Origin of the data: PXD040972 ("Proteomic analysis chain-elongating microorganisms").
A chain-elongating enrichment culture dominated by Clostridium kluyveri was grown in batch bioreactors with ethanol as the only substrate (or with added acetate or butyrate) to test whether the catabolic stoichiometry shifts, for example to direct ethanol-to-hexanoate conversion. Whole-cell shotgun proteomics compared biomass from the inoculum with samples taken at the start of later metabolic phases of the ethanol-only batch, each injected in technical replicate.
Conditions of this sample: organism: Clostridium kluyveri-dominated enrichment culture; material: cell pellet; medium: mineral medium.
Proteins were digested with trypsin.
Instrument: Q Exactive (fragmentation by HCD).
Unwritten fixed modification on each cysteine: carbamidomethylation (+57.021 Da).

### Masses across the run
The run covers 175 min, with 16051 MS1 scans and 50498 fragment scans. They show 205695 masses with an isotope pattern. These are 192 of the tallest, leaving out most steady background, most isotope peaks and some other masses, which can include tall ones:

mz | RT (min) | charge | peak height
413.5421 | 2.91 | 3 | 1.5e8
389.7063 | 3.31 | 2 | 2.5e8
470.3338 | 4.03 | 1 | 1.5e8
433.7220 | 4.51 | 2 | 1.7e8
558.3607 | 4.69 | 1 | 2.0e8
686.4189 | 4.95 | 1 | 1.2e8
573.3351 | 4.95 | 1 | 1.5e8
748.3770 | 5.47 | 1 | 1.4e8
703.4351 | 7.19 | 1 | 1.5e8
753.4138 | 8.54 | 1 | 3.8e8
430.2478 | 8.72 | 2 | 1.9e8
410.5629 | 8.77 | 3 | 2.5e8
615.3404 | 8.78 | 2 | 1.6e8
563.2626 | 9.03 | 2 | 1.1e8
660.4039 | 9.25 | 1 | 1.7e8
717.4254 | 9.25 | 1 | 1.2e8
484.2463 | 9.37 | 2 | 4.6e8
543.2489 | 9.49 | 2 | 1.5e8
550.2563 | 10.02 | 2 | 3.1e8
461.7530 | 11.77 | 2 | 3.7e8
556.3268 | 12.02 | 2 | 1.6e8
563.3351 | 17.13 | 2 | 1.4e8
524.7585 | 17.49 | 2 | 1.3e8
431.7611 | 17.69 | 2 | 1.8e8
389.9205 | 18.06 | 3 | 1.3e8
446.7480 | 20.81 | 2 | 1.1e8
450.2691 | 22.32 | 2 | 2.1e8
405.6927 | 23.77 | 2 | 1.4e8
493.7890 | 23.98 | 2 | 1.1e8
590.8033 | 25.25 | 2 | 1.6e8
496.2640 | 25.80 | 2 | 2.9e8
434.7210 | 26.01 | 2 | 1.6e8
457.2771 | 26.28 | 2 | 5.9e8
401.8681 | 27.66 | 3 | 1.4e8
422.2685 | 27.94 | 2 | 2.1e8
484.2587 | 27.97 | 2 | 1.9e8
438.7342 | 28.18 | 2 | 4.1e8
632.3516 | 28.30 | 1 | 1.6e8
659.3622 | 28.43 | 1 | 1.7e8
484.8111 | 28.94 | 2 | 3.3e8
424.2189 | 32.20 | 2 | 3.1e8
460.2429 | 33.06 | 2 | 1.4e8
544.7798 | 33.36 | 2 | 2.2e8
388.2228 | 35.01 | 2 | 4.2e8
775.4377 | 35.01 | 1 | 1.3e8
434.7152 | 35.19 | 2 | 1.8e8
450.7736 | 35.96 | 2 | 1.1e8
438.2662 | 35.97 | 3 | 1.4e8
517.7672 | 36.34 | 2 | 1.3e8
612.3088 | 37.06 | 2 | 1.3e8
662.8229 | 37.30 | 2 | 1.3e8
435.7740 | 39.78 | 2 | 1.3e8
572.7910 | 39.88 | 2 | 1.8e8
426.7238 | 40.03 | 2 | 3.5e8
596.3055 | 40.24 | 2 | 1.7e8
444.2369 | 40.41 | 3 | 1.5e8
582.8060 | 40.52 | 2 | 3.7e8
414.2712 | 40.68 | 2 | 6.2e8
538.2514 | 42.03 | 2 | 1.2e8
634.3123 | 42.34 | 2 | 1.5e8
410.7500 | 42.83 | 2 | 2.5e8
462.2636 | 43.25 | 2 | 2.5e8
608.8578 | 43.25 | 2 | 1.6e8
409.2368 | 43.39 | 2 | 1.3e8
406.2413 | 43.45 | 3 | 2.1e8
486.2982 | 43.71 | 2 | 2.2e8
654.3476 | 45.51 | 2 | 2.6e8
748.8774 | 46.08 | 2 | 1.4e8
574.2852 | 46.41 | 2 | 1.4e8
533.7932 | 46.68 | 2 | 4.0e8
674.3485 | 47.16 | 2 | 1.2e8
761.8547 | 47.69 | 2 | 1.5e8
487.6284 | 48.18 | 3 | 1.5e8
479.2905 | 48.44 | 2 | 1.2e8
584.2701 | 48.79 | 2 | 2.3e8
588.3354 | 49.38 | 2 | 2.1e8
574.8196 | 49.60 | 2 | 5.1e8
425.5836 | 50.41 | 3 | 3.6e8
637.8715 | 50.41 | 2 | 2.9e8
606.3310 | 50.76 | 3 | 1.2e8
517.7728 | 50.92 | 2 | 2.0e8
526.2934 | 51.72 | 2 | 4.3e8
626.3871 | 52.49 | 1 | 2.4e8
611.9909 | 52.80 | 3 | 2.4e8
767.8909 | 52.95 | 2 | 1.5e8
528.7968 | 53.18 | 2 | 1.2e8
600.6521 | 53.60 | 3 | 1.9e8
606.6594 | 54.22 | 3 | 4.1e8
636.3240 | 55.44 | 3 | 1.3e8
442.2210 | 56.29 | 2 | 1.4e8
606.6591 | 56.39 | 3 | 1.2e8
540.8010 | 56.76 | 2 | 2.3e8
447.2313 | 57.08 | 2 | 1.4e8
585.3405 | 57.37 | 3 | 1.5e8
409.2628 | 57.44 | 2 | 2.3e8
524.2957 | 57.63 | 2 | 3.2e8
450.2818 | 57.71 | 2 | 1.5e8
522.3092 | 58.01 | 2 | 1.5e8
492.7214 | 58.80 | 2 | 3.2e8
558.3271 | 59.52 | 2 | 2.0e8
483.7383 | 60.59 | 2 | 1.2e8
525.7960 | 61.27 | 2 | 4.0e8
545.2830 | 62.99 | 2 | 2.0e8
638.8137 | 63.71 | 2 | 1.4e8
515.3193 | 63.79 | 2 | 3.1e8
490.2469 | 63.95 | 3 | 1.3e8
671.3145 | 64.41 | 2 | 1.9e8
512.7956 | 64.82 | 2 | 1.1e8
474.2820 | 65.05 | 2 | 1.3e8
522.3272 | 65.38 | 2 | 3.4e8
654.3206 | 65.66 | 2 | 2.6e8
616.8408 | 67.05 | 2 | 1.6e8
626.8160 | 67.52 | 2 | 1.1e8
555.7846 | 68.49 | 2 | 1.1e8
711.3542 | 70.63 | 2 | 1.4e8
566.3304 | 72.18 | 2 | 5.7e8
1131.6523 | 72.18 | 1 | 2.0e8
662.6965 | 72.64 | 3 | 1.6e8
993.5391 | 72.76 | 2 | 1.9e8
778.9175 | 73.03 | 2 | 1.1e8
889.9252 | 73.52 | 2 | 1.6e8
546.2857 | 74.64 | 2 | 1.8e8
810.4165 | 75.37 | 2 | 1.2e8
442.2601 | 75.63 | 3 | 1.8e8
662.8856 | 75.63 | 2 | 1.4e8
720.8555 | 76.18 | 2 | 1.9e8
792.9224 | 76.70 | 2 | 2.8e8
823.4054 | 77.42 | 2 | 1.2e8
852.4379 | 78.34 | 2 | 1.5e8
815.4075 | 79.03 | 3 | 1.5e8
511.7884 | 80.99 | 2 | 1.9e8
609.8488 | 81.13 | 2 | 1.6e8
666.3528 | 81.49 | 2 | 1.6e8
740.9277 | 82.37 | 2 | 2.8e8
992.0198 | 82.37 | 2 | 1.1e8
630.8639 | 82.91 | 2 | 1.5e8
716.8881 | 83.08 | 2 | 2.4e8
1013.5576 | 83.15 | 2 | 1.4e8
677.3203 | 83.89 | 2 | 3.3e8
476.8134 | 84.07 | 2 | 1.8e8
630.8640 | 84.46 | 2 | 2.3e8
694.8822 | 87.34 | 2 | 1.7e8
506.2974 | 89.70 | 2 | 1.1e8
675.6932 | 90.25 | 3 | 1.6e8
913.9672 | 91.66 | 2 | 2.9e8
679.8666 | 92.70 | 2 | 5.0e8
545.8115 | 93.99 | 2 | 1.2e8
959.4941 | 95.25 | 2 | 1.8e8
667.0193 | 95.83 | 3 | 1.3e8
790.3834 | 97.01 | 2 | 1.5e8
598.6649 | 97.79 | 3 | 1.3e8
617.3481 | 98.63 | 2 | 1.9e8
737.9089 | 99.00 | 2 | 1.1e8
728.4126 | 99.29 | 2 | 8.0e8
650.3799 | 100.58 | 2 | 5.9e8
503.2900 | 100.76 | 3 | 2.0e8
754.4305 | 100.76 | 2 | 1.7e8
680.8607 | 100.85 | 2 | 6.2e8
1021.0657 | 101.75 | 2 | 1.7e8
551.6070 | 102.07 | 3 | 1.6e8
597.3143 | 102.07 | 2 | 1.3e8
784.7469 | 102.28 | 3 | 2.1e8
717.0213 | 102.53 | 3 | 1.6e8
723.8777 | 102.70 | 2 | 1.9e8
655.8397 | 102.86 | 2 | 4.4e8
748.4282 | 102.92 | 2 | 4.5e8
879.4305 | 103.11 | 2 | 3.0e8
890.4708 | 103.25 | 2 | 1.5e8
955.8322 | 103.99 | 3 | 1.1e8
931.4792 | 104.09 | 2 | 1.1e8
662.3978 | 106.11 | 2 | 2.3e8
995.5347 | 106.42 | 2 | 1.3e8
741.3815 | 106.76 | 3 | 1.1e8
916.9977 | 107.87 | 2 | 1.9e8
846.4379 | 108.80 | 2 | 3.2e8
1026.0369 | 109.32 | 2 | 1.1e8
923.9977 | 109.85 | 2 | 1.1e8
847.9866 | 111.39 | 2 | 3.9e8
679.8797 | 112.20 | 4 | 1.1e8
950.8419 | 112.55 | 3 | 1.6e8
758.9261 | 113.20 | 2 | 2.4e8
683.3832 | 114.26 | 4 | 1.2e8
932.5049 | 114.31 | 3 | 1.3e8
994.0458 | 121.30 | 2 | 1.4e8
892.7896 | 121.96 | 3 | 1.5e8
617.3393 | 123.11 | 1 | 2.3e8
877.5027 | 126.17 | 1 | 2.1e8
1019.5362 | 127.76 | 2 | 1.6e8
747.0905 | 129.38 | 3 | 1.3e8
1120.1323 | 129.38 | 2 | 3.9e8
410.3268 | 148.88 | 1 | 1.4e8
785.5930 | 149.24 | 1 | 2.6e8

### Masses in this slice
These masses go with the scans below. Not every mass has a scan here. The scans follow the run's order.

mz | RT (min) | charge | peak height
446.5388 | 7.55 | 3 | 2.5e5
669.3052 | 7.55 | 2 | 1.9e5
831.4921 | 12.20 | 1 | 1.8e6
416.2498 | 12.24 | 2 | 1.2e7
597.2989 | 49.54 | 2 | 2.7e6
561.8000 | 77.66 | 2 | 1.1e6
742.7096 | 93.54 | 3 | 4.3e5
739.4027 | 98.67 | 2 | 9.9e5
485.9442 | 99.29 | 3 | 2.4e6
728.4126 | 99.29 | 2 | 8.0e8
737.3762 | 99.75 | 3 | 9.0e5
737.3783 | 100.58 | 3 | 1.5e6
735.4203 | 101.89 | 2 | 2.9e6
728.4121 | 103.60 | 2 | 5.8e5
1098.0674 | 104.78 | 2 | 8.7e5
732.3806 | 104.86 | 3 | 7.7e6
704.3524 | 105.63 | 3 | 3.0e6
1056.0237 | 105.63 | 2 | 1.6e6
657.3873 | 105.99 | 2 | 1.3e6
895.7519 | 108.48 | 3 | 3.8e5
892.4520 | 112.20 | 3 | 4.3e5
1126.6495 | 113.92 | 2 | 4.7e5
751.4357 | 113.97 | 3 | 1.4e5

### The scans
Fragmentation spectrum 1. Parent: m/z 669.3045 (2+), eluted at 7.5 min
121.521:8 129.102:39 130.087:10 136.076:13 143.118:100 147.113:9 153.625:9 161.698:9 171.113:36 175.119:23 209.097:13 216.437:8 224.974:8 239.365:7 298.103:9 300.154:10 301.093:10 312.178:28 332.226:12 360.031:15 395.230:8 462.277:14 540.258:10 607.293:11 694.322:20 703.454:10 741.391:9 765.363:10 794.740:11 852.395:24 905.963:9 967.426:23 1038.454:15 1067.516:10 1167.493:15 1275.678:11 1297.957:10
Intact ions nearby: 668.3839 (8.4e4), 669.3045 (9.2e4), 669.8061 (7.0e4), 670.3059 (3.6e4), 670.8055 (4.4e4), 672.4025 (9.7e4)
Potential peptides:
#1 GIEADSASCDGKK, probability 0.99
Matched peaks:
y1-H2O: 129.102
y1-NH3: 130.087
a2: 143.118
y1: 147.113
b2: 171.113
b3: 300.154
y3: 332.226
y5: 607.293
y6: 694.322
y7: 765.363
y8: 852.395
y9: 967.426
y10: 1038.454
y11: 1167.493

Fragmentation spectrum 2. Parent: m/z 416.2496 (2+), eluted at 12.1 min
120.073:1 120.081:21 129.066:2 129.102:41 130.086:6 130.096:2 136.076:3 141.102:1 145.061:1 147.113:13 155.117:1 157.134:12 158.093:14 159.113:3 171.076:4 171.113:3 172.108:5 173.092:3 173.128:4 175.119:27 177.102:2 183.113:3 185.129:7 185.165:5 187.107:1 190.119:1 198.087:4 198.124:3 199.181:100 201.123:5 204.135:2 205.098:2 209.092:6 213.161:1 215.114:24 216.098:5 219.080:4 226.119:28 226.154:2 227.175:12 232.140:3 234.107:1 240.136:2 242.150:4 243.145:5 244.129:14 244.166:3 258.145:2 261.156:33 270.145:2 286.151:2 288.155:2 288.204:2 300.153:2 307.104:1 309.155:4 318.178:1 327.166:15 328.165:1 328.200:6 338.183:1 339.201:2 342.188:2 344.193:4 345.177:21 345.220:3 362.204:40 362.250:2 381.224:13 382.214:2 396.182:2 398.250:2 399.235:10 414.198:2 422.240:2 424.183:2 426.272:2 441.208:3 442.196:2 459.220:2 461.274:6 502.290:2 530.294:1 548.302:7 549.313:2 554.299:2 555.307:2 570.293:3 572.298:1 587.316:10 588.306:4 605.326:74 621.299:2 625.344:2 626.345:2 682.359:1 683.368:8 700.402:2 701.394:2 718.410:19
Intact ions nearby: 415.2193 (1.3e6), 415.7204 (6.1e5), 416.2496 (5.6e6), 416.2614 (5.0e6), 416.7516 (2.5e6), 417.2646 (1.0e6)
Potential peptides:
#1 IIGSVTNK, probability 0.99
Matched peaks:
y1-H2O: 129.102
y1-NH3: 130.086
internal-GS: 145.061
y1: 147.113
internal-SV-CO: 159.113
internal-IG: 171.113
internal-VT-CO: 173.128
internal-VT-H2O: 183.113
internal-SV: 187.107
internal-TN-H2O: 198.087
a2: 199.181
internal-VT: 201.123
internal-TN: 216.098
b2: 227.175
internal-IGS-H2O: 240.136
y2-H2O: 243.145
y2-NH3: 244.129
internal-IGS: 258.145
y2: 261.156
internal-SVT-H2O: 270.145
internal-SVT: 288.155
y3-H2O: 344.193
y3-NH3: 345.177
y3: 362.204
y4: 461.274
y5-H2O: 530.294
y5: 548.302
y6-H2O: 587.316
y6: 605.326
y7-H2O: 700.402
y7: 718.410

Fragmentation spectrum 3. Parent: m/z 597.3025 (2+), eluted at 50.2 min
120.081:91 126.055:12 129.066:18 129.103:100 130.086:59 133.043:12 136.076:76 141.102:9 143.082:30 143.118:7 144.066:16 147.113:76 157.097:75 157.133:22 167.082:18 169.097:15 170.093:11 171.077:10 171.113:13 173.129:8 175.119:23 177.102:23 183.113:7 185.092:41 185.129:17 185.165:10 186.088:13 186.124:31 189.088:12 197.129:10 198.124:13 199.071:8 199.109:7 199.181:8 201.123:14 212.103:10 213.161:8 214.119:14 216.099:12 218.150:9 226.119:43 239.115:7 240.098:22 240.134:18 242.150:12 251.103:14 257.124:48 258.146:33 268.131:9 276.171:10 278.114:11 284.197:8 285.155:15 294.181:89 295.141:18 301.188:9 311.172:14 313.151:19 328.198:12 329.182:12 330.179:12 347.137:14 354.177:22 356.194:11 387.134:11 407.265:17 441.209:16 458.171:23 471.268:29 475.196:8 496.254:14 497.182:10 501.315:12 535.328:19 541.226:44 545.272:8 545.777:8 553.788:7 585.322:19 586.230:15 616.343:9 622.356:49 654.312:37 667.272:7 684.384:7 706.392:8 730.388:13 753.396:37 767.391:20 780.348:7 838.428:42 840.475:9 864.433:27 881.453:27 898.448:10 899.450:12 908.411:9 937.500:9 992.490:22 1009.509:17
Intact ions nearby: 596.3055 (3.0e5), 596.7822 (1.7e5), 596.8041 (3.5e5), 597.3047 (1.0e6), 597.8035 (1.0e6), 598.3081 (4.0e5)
Potential peptides:
#1 SPQQM(ox)AGAIFK, probability 0.99
Matched peaks:
imm(F): 120.081
y1-H2O: 129.103
y1-NH3: 130.086
y1: 147.113
a2: 157.097
b2-H2O: 167.082
b2: 185.092
internal-GAI: 242.150
y2-H2O: 276.171
a3: 285.155
y2: 294.181
b3-H2O: 295.141
b3: 313.151
internal-QM(ox)A: 347.137
internal-PQQ: 354.177
y3: 407.265
b4: 441.209
internal-QQM(ox)A: 475.196
y5: 535.328
y10-NH3²⁺: 545.272
y10-NH3²⁺ iso1: 545.777
y10²⁺: 553.788
y7: 753.396
y8-NH3: 864.433
y8: 881.453
y9-NH3: 992.490
y9: 1009.509

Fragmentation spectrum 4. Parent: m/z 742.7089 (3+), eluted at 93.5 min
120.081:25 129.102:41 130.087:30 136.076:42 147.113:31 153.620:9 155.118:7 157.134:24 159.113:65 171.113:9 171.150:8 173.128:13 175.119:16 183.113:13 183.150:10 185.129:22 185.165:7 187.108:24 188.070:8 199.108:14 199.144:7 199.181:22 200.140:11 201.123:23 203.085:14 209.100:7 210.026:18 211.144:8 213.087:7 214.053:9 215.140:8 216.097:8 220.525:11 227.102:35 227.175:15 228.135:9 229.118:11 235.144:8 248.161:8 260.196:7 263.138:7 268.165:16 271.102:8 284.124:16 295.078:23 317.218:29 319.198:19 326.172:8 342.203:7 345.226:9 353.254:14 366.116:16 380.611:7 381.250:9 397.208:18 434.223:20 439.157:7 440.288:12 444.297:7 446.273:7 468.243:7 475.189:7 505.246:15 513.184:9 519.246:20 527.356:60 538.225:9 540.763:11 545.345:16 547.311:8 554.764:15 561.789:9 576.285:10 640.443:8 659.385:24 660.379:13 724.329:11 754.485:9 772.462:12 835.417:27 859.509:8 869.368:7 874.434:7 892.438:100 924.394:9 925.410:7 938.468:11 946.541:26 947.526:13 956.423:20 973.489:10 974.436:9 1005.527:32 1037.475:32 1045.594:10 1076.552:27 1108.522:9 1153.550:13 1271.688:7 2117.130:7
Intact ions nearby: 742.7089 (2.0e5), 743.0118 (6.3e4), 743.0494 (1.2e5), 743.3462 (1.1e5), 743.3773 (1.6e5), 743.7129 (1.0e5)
Potential peptides:
#1 M(ox)M(ox)AFKPDALIALGGGSSIDATK, probability 0.99
Matched peaks:
imm(F): 120.081
y1-H2O: 129.102
y1-NH3: 130.087
y1: 147.113
internal-LGG: 228.135
y2: 248.161
internal-PDA: 284.124
b2: 295.078
y3: 319.198
b3: 366.116
internal-PDAL: 397.208
y4: 434.223
b4: 513.184
b9²⁺: 519.246
y5: 547.311
y9: 835.417
y10-H2O: 874.434
y10: 892.438
b8: 924.394
y11: 1005.527
b9: 1037.475
y12: 1076.552

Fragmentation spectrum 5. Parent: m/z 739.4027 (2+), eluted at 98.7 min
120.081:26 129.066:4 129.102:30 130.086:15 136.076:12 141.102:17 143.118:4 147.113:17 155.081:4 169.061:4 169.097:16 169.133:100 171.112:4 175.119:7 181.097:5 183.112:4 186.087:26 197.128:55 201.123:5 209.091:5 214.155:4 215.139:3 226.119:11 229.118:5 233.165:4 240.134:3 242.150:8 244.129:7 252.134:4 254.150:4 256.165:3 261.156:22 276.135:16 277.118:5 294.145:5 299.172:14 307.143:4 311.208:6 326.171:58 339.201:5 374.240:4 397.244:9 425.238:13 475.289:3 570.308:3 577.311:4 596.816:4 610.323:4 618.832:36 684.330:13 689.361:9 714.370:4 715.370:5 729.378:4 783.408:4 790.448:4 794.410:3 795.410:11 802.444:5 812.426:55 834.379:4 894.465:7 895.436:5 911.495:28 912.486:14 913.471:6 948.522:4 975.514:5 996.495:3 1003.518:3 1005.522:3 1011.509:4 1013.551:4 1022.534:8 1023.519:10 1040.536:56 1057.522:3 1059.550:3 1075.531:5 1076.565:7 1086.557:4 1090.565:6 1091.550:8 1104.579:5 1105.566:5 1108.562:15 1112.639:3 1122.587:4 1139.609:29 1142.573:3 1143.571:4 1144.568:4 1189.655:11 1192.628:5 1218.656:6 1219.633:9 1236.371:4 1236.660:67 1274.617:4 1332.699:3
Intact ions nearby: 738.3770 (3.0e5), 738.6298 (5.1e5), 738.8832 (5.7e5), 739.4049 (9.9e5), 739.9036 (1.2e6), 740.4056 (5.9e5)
Potential peptides: unknown

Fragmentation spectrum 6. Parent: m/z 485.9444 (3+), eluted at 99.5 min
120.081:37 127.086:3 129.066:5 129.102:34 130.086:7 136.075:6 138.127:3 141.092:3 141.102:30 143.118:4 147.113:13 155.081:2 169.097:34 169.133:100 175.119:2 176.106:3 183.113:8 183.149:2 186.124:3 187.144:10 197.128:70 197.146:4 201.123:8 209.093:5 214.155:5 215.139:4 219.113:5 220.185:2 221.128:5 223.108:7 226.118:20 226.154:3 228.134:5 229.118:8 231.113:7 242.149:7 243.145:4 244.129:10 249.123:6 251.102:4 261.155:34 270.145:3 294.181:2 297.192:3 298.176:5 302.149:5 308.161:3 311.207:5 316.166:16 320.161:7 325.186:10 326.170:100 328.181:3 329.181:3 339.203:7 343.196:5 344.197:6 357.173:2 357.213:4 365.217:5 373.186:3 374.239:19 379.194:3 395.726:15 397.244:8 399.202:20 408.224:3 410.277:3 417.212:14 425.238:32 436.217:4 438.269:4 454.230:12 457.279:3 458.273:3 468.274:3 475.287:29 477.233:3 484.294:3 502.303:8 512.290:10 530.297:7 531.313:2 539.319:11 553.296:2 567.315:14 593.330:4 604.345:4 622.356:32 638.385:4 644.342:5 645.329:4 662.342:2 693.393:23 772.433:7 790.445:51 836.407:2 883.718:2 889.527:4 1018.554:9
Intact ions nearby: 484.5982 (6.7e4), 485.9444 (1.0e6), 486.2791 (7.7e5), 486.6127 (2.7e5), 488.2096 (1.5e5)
Potential peptides:
#1 AGIPVEVPAFTLNK, probability 0.99
Matched peaks:
imm(F): 120.081
b2: 129.066
y1-H2O: 129.102
y1-NH3: 130.086
y1: 147.113
a3: 214.155
b3: 242.149
y2-H2O: 243.145
y2-NH3: 244.129
y2: 261.155
internal-AFT-H2O: 302.149
internal-PVE-H2O: 308.161
a4: 311.207
internal-PAF: 316.166
internal-AFT: 320.161
internal-PVE: 326.170
internal-TLN: 329.181
b4: 339.203
y3-NH3: 357.213
y3: 374.239
y7²⁺: 395.726
a5: 410.277
internal-PAFT: 417.212
internal-PVEV: 425.238
b5: 438.269
y4-H2O: 457.279
y4: 475.287
internal-PAFTL: 530.297
a6: 539.319
b6: 567.315
internal-PVEVPA: 593.330
y5-H2O: 604.345
y5: 622.356
internal-PAFTLN: 644.342
y6: 693.393
y7-H2O: 772.433
y7: 790.445
y9: 1018.554

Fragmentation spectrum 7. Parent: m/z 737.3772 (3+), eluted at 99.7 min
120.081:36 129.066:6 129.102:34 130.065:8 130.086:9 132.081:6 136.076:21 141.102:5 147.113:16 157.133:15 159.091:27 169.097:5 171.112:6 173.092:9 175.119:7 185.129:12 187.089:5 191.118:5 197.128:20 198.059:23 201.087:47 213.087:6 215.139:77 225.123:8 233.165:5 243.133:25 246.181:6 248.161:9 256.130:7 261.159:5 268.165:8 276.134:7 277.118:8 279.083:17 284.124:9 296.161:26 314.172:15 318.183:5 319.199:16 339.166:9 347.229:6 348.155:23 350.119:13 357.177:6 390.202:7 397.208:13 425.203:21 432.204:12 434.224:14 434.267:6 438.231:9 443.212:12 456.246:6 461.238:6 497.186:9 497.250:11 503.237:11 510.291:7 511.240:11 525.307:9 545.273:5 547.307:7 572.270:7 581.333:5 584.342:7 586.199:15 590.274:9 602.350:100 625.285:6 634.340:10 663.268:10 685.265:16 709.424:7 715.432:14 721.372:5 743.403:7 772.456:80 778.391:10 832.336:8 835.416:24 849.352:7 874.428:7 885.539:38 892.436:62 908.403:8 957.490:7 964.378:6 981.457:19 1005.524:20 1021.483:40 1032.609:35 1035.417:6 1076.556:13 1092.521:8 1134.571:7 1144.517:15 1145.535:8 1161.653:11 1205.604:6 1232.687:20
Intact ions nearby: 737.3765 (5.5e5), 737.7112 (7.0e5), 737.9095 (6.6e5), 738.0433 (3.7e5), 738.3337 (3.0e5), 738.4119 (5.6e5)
Compared with scan 4, the neutral mass is about 16.00 Da lighter. Shared peaks include scan 4's y2, y3, y4, y5, y9, y10, y11 and y12. Shifted by that mass: that scan's b2 to 279.083, b3 to 350.119, b4 to 497.186, b8 to 908.403, b9 to 1021.483.
Potential peptides:
#1 MM(ox)AFKPDALIALGGGSSIDATK, probability 0.50
#2 M(ox)MAFKPDALIALGGGSSIDATK, probability 0.45
The site of the modification is ambiguous.
Matched peaks (best match):
imm(F): 120.081
y1-H2O: 129.102
y1-NH3: 130.086
y1: 147.113
y2: 248.161
b2: 279.083
internal-PDA: 284.124
y3: 319.199
b3: 350.119
internal-PDAL: 397.208
y4: 434.224
b4: 497.186
internal-PDALI: 510.291
b9²⁺: 511.240
y5: 547.307
internal-PDALIA: 581.333
b5: 625.285
y6: 634.340
y7: 721.372
y8: 778.391
y9: 835.416
y10-H2O: 874.428
y10: 892.436
b8: 908.403
b9-CH4SO: 957.490
y11: 1005.524
b9: 1021.483
y12: 1076.556
b10: 1134.571
b11: 1205.604

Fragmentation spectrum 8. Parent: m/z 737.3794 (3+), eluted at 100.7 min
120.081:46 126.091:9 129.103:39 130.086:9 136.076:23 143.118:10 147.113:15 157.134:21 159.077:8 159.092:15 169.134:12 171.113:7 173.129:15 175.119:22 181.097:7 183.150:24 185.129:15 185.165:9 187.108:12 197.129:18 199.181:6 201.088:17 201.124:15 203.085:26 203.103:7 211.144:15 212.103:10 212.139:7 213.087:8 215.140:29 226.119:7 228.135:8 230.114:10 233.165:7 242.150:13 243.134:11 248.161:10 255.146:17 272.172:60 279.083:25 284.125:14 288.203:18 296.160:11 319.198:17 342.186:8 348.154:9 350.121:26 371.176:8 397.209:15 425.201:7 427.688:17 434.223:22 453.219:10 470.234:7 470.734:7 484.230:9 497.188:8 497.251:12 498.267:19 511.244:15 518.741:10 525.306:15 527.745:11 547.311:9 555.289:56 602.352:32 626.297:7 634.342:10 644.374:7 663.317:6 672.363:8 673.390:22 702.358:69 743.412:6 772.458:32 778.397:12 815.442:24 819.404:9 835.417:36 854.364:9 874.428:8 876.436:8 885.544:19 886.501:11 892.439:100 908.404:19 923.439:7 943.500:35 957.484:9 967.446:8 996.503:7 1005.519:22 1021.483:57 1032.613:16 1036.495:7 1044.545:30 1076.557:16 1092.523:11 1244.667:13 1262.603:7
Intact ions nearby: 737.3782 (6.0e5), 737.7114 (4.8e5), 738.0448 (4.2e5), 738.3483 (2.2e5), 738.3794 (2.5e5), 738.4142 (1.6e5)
Against scan 4, this peptide measures about 15.99 Da lighter. Recurring here: scan 4's y2, y3, y4, y5, y9, y10, y11 and y12. Shifted by that mass: scan 4's b2 to 279.083, b3 to 350.121, b4 to 497.188, b8 to 908.404, b9 to 1021.483.
Potential peptides:
#1 MM(ox)AFKPDALIALGGGSSIDATK, probability 0.55
#2 M(ox)MAFKPDALIALGGGSSIDATK, probability 0.45
The site of the modification is ambiguous.
Matched peaks (best match):
imm(F): 120.081
y1-H2O: 129.103
y1-NH3: 130.086
y1: 147.113
internal-LGG: 228.135
internal-ALG: 242.150
y2: 248.161
b2: 279.083
internal-PDA: 284.125
y3: 319.198
b3: 350.121
internal-PDAL: 397.209
y4: 434.223
b4: 497.188
b9²⁺: 511.244
y5: 547.311
y6: 634.342
y8: 778.397
y9: 835.417
y10-H2O: 874.428
y10: 892.439
b8: 908.404
b9-CH4SO: 957.484
y11: 1005.519
b9: 1021.483
y12: 1076.557

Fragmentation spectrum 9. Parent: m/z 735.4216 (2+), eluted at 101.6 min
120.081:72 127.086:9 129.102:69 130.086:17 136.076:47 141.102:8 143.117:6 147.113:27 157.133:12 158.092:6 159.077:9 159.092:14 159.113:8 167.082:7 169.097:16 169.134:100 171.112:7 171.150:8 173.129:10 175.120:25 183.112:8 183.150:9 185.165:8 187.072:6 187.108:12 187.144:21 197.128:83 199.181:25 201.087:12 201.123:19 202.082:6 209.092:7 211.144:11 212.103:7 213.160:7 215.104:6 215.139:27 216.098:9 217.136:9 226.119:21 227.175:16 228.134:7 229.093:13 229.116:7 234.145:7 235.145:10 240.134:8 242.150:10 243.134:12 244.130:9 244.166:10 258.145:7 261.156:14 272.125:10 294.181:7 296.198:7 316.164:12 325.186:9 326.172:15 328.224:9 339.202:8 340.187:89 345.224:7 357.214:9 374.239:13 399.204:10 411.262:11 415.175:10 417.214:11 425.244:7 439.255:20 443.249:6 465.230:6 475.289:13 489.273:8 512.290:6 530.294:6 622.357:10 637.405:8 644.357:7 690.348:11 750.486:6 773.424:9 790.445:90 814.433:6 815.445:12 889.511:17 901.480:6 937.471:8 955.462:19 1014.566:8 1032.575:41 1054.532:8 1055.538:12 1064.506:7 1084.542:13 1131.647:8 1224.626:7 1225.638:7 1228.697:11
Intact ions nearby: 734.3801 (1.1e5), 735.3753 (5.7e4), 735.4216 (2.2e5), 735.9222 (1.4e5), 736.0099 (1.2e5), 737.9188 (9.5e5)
Relative to scan 6, this peptide measures about 14.02 Da heavier. The peaks in common include scan 6's b3, b4, y1, y2, y3, y4, y5 and y7. Shifted by that mass: scan 6's y9 to 1032.575.
Potential peptides:
#1 AGIPVE(me)VPAFTLNK, probability 0.90
Matched peaks:
imm(F): 120.081
y1-H2O: 129.102
y1-NH3: 130.086
y1: 147.113
b3: 242.150
y2-NH3: 244.130
y2: 261.156
internal-PAF: 316.164
b4: 339.202
internal-PVE(me): 340.187
y3-NH3: 357.214
y3: 374.239
internal-PAFT: 417.214
internal-PVE(me)V: 439.255
y4: 475.289
internal-PAFTL: 530.294
y5: 622.357
y7-NH3: 773.424
y7: 790.445
y8: 889.511
y9-H2O: 1014.566
y9: 1032.575
y10: 1131.647
y11: 1228.697

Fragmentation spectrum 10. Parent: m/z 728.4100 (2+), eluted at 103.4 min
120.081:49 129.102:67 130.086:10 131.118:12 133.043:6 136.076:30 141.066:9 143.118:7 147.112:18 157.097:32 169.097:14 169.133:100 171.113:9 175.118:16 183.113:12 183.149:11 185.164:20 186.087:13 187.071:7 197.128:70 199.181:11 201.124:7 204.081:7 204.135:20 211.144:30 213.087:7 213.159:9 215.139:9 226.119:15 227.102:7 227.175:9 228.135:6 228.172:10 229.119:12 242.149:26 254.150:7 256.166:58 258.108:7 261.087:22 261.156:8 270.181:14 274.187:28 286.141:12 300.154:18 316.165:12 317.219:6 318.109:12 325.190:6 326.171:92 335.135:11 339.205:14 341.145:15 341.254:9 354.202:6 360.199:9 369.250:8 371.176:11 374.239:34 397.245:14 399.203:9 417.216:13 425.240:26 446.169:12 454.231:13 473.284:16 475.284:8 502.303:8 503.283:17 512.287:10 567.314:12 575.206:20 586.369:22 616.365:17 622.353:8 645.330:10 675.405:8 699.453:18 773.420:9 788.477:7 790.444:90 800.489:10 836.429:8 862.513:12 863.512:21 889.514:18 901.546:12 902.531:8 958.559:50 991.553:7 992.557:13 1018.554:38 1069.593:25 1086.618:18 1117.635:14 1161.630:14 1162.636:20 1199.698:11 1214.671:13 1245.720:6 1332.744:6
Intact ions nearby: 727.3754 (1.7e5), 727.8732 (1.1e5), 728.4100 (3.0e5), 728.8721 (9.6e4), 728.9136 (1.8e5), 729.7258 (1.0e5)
The same neutral mass as scan 6, at another charge, but 4 min later. Recurring here: that scan's b6, y1, y2, y3, y4, y5, y7 and y9.
Potential peptides:
#1 AGIPVEVPAFTLNK, probability 0.90
Matched peaks:
imm(F): 120.081
y1-H2O: 129.102
y1-NH3: 130.086
y1: 147.112
b3: 242.149
y2: 261.156
internal-PAF: 316.165
internal-PVE: 326.171
b4: 339.205
y3: 374.239
internal-PVEV: 425.240
y4: 475.284
b6: 567.314
y5: 622.353
y7-NH3: 773.420
y7: 790.444
y8: 889.514
y9: 1018.554
y10: 1117.635
y11: 1214.671

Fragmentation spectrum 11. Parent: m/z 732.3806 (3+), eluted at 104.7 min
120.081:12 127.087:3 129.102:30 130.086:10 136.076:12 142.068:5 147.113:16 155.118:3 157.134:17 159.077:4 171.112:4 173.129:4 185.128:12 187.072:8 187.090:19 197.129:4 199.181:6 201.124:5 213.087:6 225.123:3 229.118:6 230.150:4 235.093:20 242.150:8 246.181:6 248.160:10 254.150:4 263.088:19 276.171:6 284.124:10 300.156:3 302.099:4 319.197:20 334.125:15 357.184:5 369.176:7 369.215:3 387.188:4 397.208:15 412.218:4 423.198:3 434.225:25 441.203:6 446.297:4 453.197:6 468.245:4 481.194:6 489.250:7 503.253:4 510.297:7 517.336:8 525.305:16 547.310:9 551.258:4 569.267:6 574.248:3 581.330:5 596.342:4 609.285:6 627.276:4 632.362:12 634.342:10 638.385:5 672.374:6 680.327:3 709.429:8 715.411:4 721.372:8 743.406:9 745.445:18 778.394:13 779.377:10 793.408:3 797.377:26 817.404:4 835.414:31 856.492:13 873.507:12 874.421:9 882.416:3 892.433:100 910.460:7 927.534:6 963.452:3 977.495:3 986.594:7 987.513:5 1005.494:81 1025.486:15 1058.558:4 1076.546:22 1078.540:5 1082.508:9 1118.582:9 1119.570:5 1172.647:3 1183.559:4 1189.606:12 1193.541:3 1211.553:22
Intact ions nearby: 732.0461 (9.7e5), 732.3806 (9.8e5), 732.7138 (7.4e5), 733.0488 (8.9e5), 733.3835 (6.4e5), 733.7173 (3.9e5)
Potential peptides:
#1 MMAFKPDALIALGGGSSIDATK as its M+1 isotope, probability 0.99
Matched peaks:
imm(F): 120.081
y1-H2O: 129.102
y1-NH3: 130.086
y1: 147.113
internal-AL-CO: 157.134
internal-DA-CO: 159.077
internal-LG: 171.112
internal-SI-CO: 173.129
internal-AL: 185.128
internal-DA: 187.072
internal-SI: 201.124
internal-PD: 213.087
internal-ID: 229.118
y2-H2O: 230.150
a2: 235.093
internal-ALG: 242.150
y2: 248.160
b2: 263.088
internal-FK: 276.171
internal-PDA: 284.124
internal-DAL: 300.156
y3: 319.197
b3: 334.125
internal-SIDA: 387.188
internal-PDAL: 397.208
internal-KPDA: 412.218
y4: 434.225
a4: 453.197
b4: 481.194
b9²⁺: 503.253
y5: 547.310
internal-PDALIA: 581.330
b5: 609.285
y6: 634.342
y7: 721.372
y8: 778.394
y9-H2O: 817.404
y9: 835.414
y10-H2O: 874.421
y10: 892.433
a9: 977.495
y11-H2O: 987.513
b9: 1005.494
y12-H2O: 1058.558
y12: 1076.546
b10: 1118.582
b11: 1189.606

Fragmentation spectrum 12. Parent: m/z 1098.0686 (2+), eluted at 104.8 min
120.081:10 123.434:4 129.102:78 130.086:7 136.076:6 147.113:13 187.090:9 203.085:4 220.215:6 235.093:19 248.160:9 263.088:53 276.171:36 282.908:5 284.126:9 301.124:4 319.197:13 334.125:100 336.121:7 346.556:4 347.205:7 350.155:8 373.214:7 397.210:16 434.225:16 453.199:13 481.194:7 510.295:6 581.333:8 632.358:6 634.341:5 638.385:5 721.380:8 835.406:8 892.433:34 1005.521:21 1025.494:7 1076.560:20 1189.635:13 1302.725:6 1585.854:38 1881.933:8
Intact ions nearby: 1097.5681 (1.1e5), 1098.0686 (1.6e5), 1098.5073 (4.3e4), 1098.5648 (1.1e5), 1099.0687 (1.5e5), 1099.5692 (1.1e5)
Potential peptides:
#1 MMAFKPDALIALGGGSSIDATK as its M+1 isotope, probability 0.99
Matched peaks:
imm(F): 120.081
y1-H2O: 129.102
y1-NH3: 130.086
y1: 147.113
internal-MA: 203.085
a2: 235.093
y2: 248.160
b2: 263.088
internal-FK: 276.171
internal-PDA: 284.126
y3: 319.197
b3: 334.125
internal-AFK: 347.205
internal-MAF: 350.155
internal-PDAL: 397.210
y4: 434.225
a4: 453.199
b4: 481.194
internal-PDALI: 510.295
internal-PDALIA: 581.333
y6: 634.341
y10: 892.433
y11: 1005.521
y12: 1076.560
y13: 1189.635
y14: 1302.725
y17: 1585.854

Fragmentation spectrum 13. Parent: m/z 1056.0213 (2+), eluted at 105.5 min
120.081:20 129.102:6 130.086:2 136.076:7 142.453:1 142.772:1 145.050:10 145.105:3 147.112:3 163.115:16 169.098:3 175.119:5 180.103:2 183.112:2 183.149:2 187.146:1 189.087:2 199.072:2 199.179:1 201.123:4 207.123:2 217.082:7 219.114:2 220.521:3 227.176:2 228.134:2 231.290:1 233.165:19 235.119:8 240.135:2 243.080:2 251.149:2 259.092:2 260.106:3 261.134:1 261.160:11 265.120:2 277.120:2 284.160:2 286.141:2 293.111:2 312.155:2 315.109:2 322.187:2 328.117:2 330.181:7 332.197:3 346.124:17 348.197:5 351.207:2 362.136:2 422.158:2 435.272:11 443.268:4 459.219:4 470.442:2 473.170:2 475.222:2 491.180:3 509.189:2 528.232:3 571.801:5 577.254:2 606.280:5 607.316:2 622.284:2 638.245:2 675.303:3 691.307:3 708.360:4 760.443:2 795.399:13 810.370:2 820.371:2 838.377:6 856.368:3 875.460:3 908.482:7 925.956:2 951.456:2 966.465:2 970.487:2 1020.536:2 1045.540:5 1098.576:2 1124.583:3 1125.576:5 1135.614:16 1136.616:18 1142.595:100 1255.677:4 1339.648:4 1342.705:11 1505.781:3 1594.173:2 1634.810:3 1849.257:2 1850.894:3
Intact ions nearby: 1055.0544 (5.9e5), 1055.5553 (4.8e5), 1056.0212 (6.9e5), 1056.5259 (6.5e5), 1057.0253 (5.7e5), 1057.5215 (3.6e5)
Potential peptides:
#1 FISEEYSIPHISTGDIFR, probability 0.99
Matched peaks:
imm(F): 120.081
imm(Y): 136.076
y1: 175.119
internal-IS-H2O: 183.112
internal-ST: 189.087
internal-SE-H2O: 199.072
internal-IS: 201.123
internal-PH-CO: 207.123
internal-SE: 217.082
a2: 233.165
internal-PH: 235.119
internal-HI: 251.149
internal-EE: 259.092
b2: 261.160
internal-EY-CO: 265.120
internal-GDI: 286.141
internal-EY: 293.111
y2: 322.187
internal-SEE-H2O: 328.117
b3-H2O: 330.181
internal-SEE: 346.124
b3: 348.197
internal-EEY: 422.158
y3: 435.272
b4-H2O: 459.219
internal-SEEY: 509.189
y10²⁺: 571.801
b5: 606.280
y5: 607.316
y6: 708.360
y7: 795.399
b7: 856.368
y8: 908.482
y16²⁺: 925.956
b8-H2O: 951.456
y9: 1045.540
y10-H2O: 1124.583
y10-NH3: 1125.576
y10: 1142.595
y11: 1255.677
y12: 1342.705
y13: 1505.781
y14: 1634.810
y16: 1850.894

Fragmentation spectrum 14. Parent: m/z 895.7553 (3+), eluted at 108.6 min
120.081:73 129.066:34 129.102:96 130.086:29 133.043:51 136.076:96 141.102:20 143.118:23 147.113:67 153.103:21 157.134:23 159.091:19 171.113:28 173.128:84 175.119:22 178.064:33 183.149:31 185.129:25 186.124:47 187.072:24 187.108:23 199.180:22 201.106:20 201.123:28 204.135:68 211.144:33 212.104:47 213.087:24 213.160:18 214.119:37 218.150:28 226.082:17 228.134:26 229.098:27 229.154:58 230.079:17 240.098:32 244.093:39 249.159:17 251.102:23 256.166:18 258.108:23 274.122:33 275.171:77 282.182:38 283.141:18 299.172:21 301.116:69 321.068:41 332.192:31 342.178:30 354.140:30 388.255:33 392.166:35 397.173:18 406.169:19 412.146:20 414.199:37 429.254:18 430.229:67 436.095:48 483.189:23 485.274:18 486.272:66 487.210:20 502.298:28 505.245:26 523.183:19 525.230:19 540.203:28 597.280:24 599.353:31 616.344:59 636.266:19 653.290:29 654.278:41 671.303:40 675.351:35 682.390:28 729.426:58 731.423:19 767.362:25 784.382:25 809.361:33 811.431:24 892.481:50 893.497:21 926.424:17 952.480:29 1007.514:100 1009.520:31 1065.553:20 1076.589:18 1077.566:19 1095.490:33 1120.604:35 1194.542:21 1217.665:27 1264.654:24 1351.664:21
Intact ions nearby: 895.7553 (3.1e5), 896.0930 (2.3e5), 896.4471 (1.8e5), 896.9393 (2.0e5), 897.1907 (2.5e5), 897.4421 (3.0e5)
Potential peptides:
#1 EQNEGLIICCDSGSIDYLNNLAGK as its M+2 isotope, probability 0.99
Matched peaks:
y1-H2O: 129.102
y1-NH3: 130.086
imm(C(cam)): 133.043
imm(Y): 136.076
y1: 147.113
y2-H2O: 186.124
y2-NH3: 187.108
y2: 204.135
b2-H2O: 240.098
b2: 258.108
y3: 275.171
internal-NLA: 299.172
internal-NEG: 301.116
internal-LNN: 342.178
b3-H2O: 354.140
y4: 388.255
internal-NEGL: 414.199
internal-CCD: 436.095
b4-H2O: 483.189
y5-NH3: 485.274
y5: 502.298
b5-H2O: 540.203
y6: 616.344
b6-H2O: 653.290
b6-NH3: 654.278
b6: 671.303
y7: 729.426
b7-NH3: 767.362
b7: 784.382
y8: 892.481
y9: 1007.514
y10: 1120.604
y12: 1264.654

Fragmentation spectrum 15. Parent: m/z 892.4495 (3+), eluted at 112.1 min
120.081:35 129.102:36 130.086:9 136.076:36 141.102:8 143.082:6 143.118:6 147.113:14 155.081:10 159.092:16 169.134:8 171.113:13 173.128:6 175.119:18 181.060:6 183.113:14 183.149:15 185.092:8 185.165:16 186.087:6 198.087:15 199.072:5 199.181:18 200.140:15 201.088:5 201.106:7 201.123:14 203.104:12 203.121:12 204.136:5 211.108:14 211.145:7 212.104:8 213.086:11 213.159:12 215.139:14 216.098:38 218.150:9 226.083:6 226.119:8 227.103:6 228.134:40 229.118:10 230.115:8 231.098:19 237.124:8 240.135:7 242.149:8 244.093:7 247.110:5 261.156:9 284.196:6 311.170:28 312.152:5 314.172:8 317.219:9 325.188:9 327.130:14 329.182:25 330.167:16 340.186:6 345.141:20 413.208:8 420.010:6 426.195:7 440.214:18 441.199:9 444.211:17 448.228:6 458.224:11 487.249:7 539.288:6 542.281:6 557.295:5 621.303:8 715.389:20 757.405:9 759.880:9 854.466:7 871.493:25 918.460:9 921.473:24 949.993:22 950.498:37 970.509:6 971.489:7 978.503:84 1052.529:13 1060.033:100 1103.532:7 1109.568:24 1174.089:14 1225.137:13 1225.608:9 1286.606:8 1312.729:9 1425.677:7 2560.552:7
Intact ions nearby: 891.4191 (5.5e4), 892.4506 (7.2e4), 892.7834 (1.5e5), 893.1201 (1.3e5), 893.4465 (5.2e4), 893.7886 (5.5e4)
Potential peptides:
#1 INTEVYGGPILNTWMDRPLAMAGR, probability 0.90
Matched peaks:
imm(Y): 136.076
internal-GP: 155.081
imm(W): 159.092
y1: 175.119
internal-PI-CO: 183.149
internal-NT-H2O: 198.087
a2: 200.140
internal-EV-CO: 201.123
internal-TE-CO: 203.104
b2-NH3: 211.108
internal-PI: 211.145
internal-GGP: 212.104
internal-TE-H2O: 213.086
internal-NT: 216.098
b2: 228.134
internal-EV: 229.118
internal-TE: 231.098
b3-H2O: 311.170
b3-NH3: 312.152
internal-GGPI: 325.188
internal-NTE-H2O: 327.130
b3: 329.182
internal-TEV: 330.167
internal-NTE: 345.141
b4-H2O: 440.214
b4-NH3: 441.199
internal-NTEV: 444.211
b4: 458.224
b5-H2O: 539.288
b5: 557.295
y7: 715.389
y8-NH3: 854.466
y8: 871.493
y16²⁺: 921.473
y17²⁺: 949.993
y17²⁺ iso1: 950.498
y18²⁺: 978.503
y19²⁺: 1060.033
y20²⁺: 1109.568
y21²⁺: 1174.089
y11-NH3: 1286.606

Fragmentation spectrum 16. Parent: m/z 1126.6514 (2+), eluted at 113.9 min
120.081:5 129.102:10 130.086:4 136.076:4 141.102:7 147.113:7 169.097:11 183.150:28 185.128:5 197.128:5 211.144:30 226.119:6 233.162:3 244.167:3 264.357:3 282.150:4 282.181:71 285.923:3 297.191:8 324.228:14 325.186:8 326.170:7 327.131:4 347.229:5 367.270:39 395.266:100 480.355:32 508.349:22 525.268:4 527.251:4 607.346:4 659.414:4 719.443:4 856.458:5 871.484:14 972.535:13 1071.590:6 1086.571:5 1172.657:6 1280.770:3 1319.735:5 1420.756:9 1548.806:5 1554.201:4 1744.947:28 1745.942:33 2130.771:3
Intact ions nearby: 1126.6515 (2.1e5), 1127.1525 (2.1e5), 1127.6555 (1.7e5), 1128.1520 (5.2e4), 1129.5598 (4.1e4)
Potential peptides:
#1 LPIAIPAGVTFTVTPDNVVTVK, probability 0.99
Matched peaks:
imm(F): 120.081
y1-H2O: 129.102
y1-NH3: 130.086
internal-PA-CO: 141.102
y1: 147.113
internal-PA: 169.097
a2: 183.150
internal-IA: 185.128
b2: 211.144
internal-PAG: 226.119
internal-PIA: 282.181
b3: 324.228
internal-PAGV: 325.186
internal-PDN: 327.131
y3: 347.229
a4: 367.270
b4: 395.266
a5: 480.355
b5: 508.349
internal-PDNVV: 525.268
y6: 659.414
y8: 871.484
y9: 972.535
y11: 1172.657
b13: 1280.770
y13: 1420.756
y17: 1744.947
y17 iso1: 1745.942

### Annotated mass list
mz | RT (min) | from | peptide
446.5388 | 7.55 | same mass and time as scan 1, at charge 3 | GIEADSASCDGKK
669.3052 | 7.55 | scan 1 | GIEADSASCDGKK
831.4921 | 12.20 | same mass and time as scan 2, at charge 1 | IIGSVTNK
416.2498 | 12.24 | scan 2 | IIGSVTNK
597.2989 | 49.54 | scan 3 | SPQQM(ox)AGAIFK
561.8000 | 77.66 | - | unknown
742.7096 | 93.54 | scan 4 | M(ox)M(ox)AFKPDALIALGGGSSIDATK
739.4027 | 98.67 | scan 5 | unknown
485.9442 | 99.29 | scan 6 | AGIPVEVPAFTLNK
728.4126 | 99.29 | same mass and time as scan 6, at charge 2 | AGIPVEVPAFTLNK
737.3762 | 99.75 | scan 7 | MM(ox)AFKPDALIALGGGSSIDATK (site uncertain)
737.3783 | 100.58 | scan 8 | MM(ox)AFKPDALIALGGGSSIDATK (site uncertain)
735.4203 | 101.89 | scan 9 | AGIPVE(me)VPAFTLNK
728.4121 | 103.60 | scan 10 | AGIPVEVPAFTLNK
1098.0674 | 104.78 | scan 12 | MMAFKPDALIALGGGSSIDATK as its M+1 isotope
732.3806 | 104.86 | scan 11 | MMAFKPDALIALGGGSSIDATK as its M+1 isotope
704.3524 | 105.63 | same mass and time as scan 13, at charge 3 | FISEEYSIPHISTGDIFR
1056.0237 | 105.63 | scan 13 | FISEEYSIPHISTGDIFR
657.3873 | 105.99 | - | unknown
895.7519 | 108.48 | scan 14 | EQNEGLIICCDSGSIDYLNNLAGK as its M+2 isotope
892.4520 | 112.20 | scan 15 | INTEVYGGPILNTWMDRPLAMAGR
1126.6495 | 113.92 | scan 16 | LPIAIPAGVTFTVTPDNVVTVK
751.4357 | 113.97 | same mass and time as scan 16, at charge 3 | LPIAIPAGVTFTVTPDNVVTVK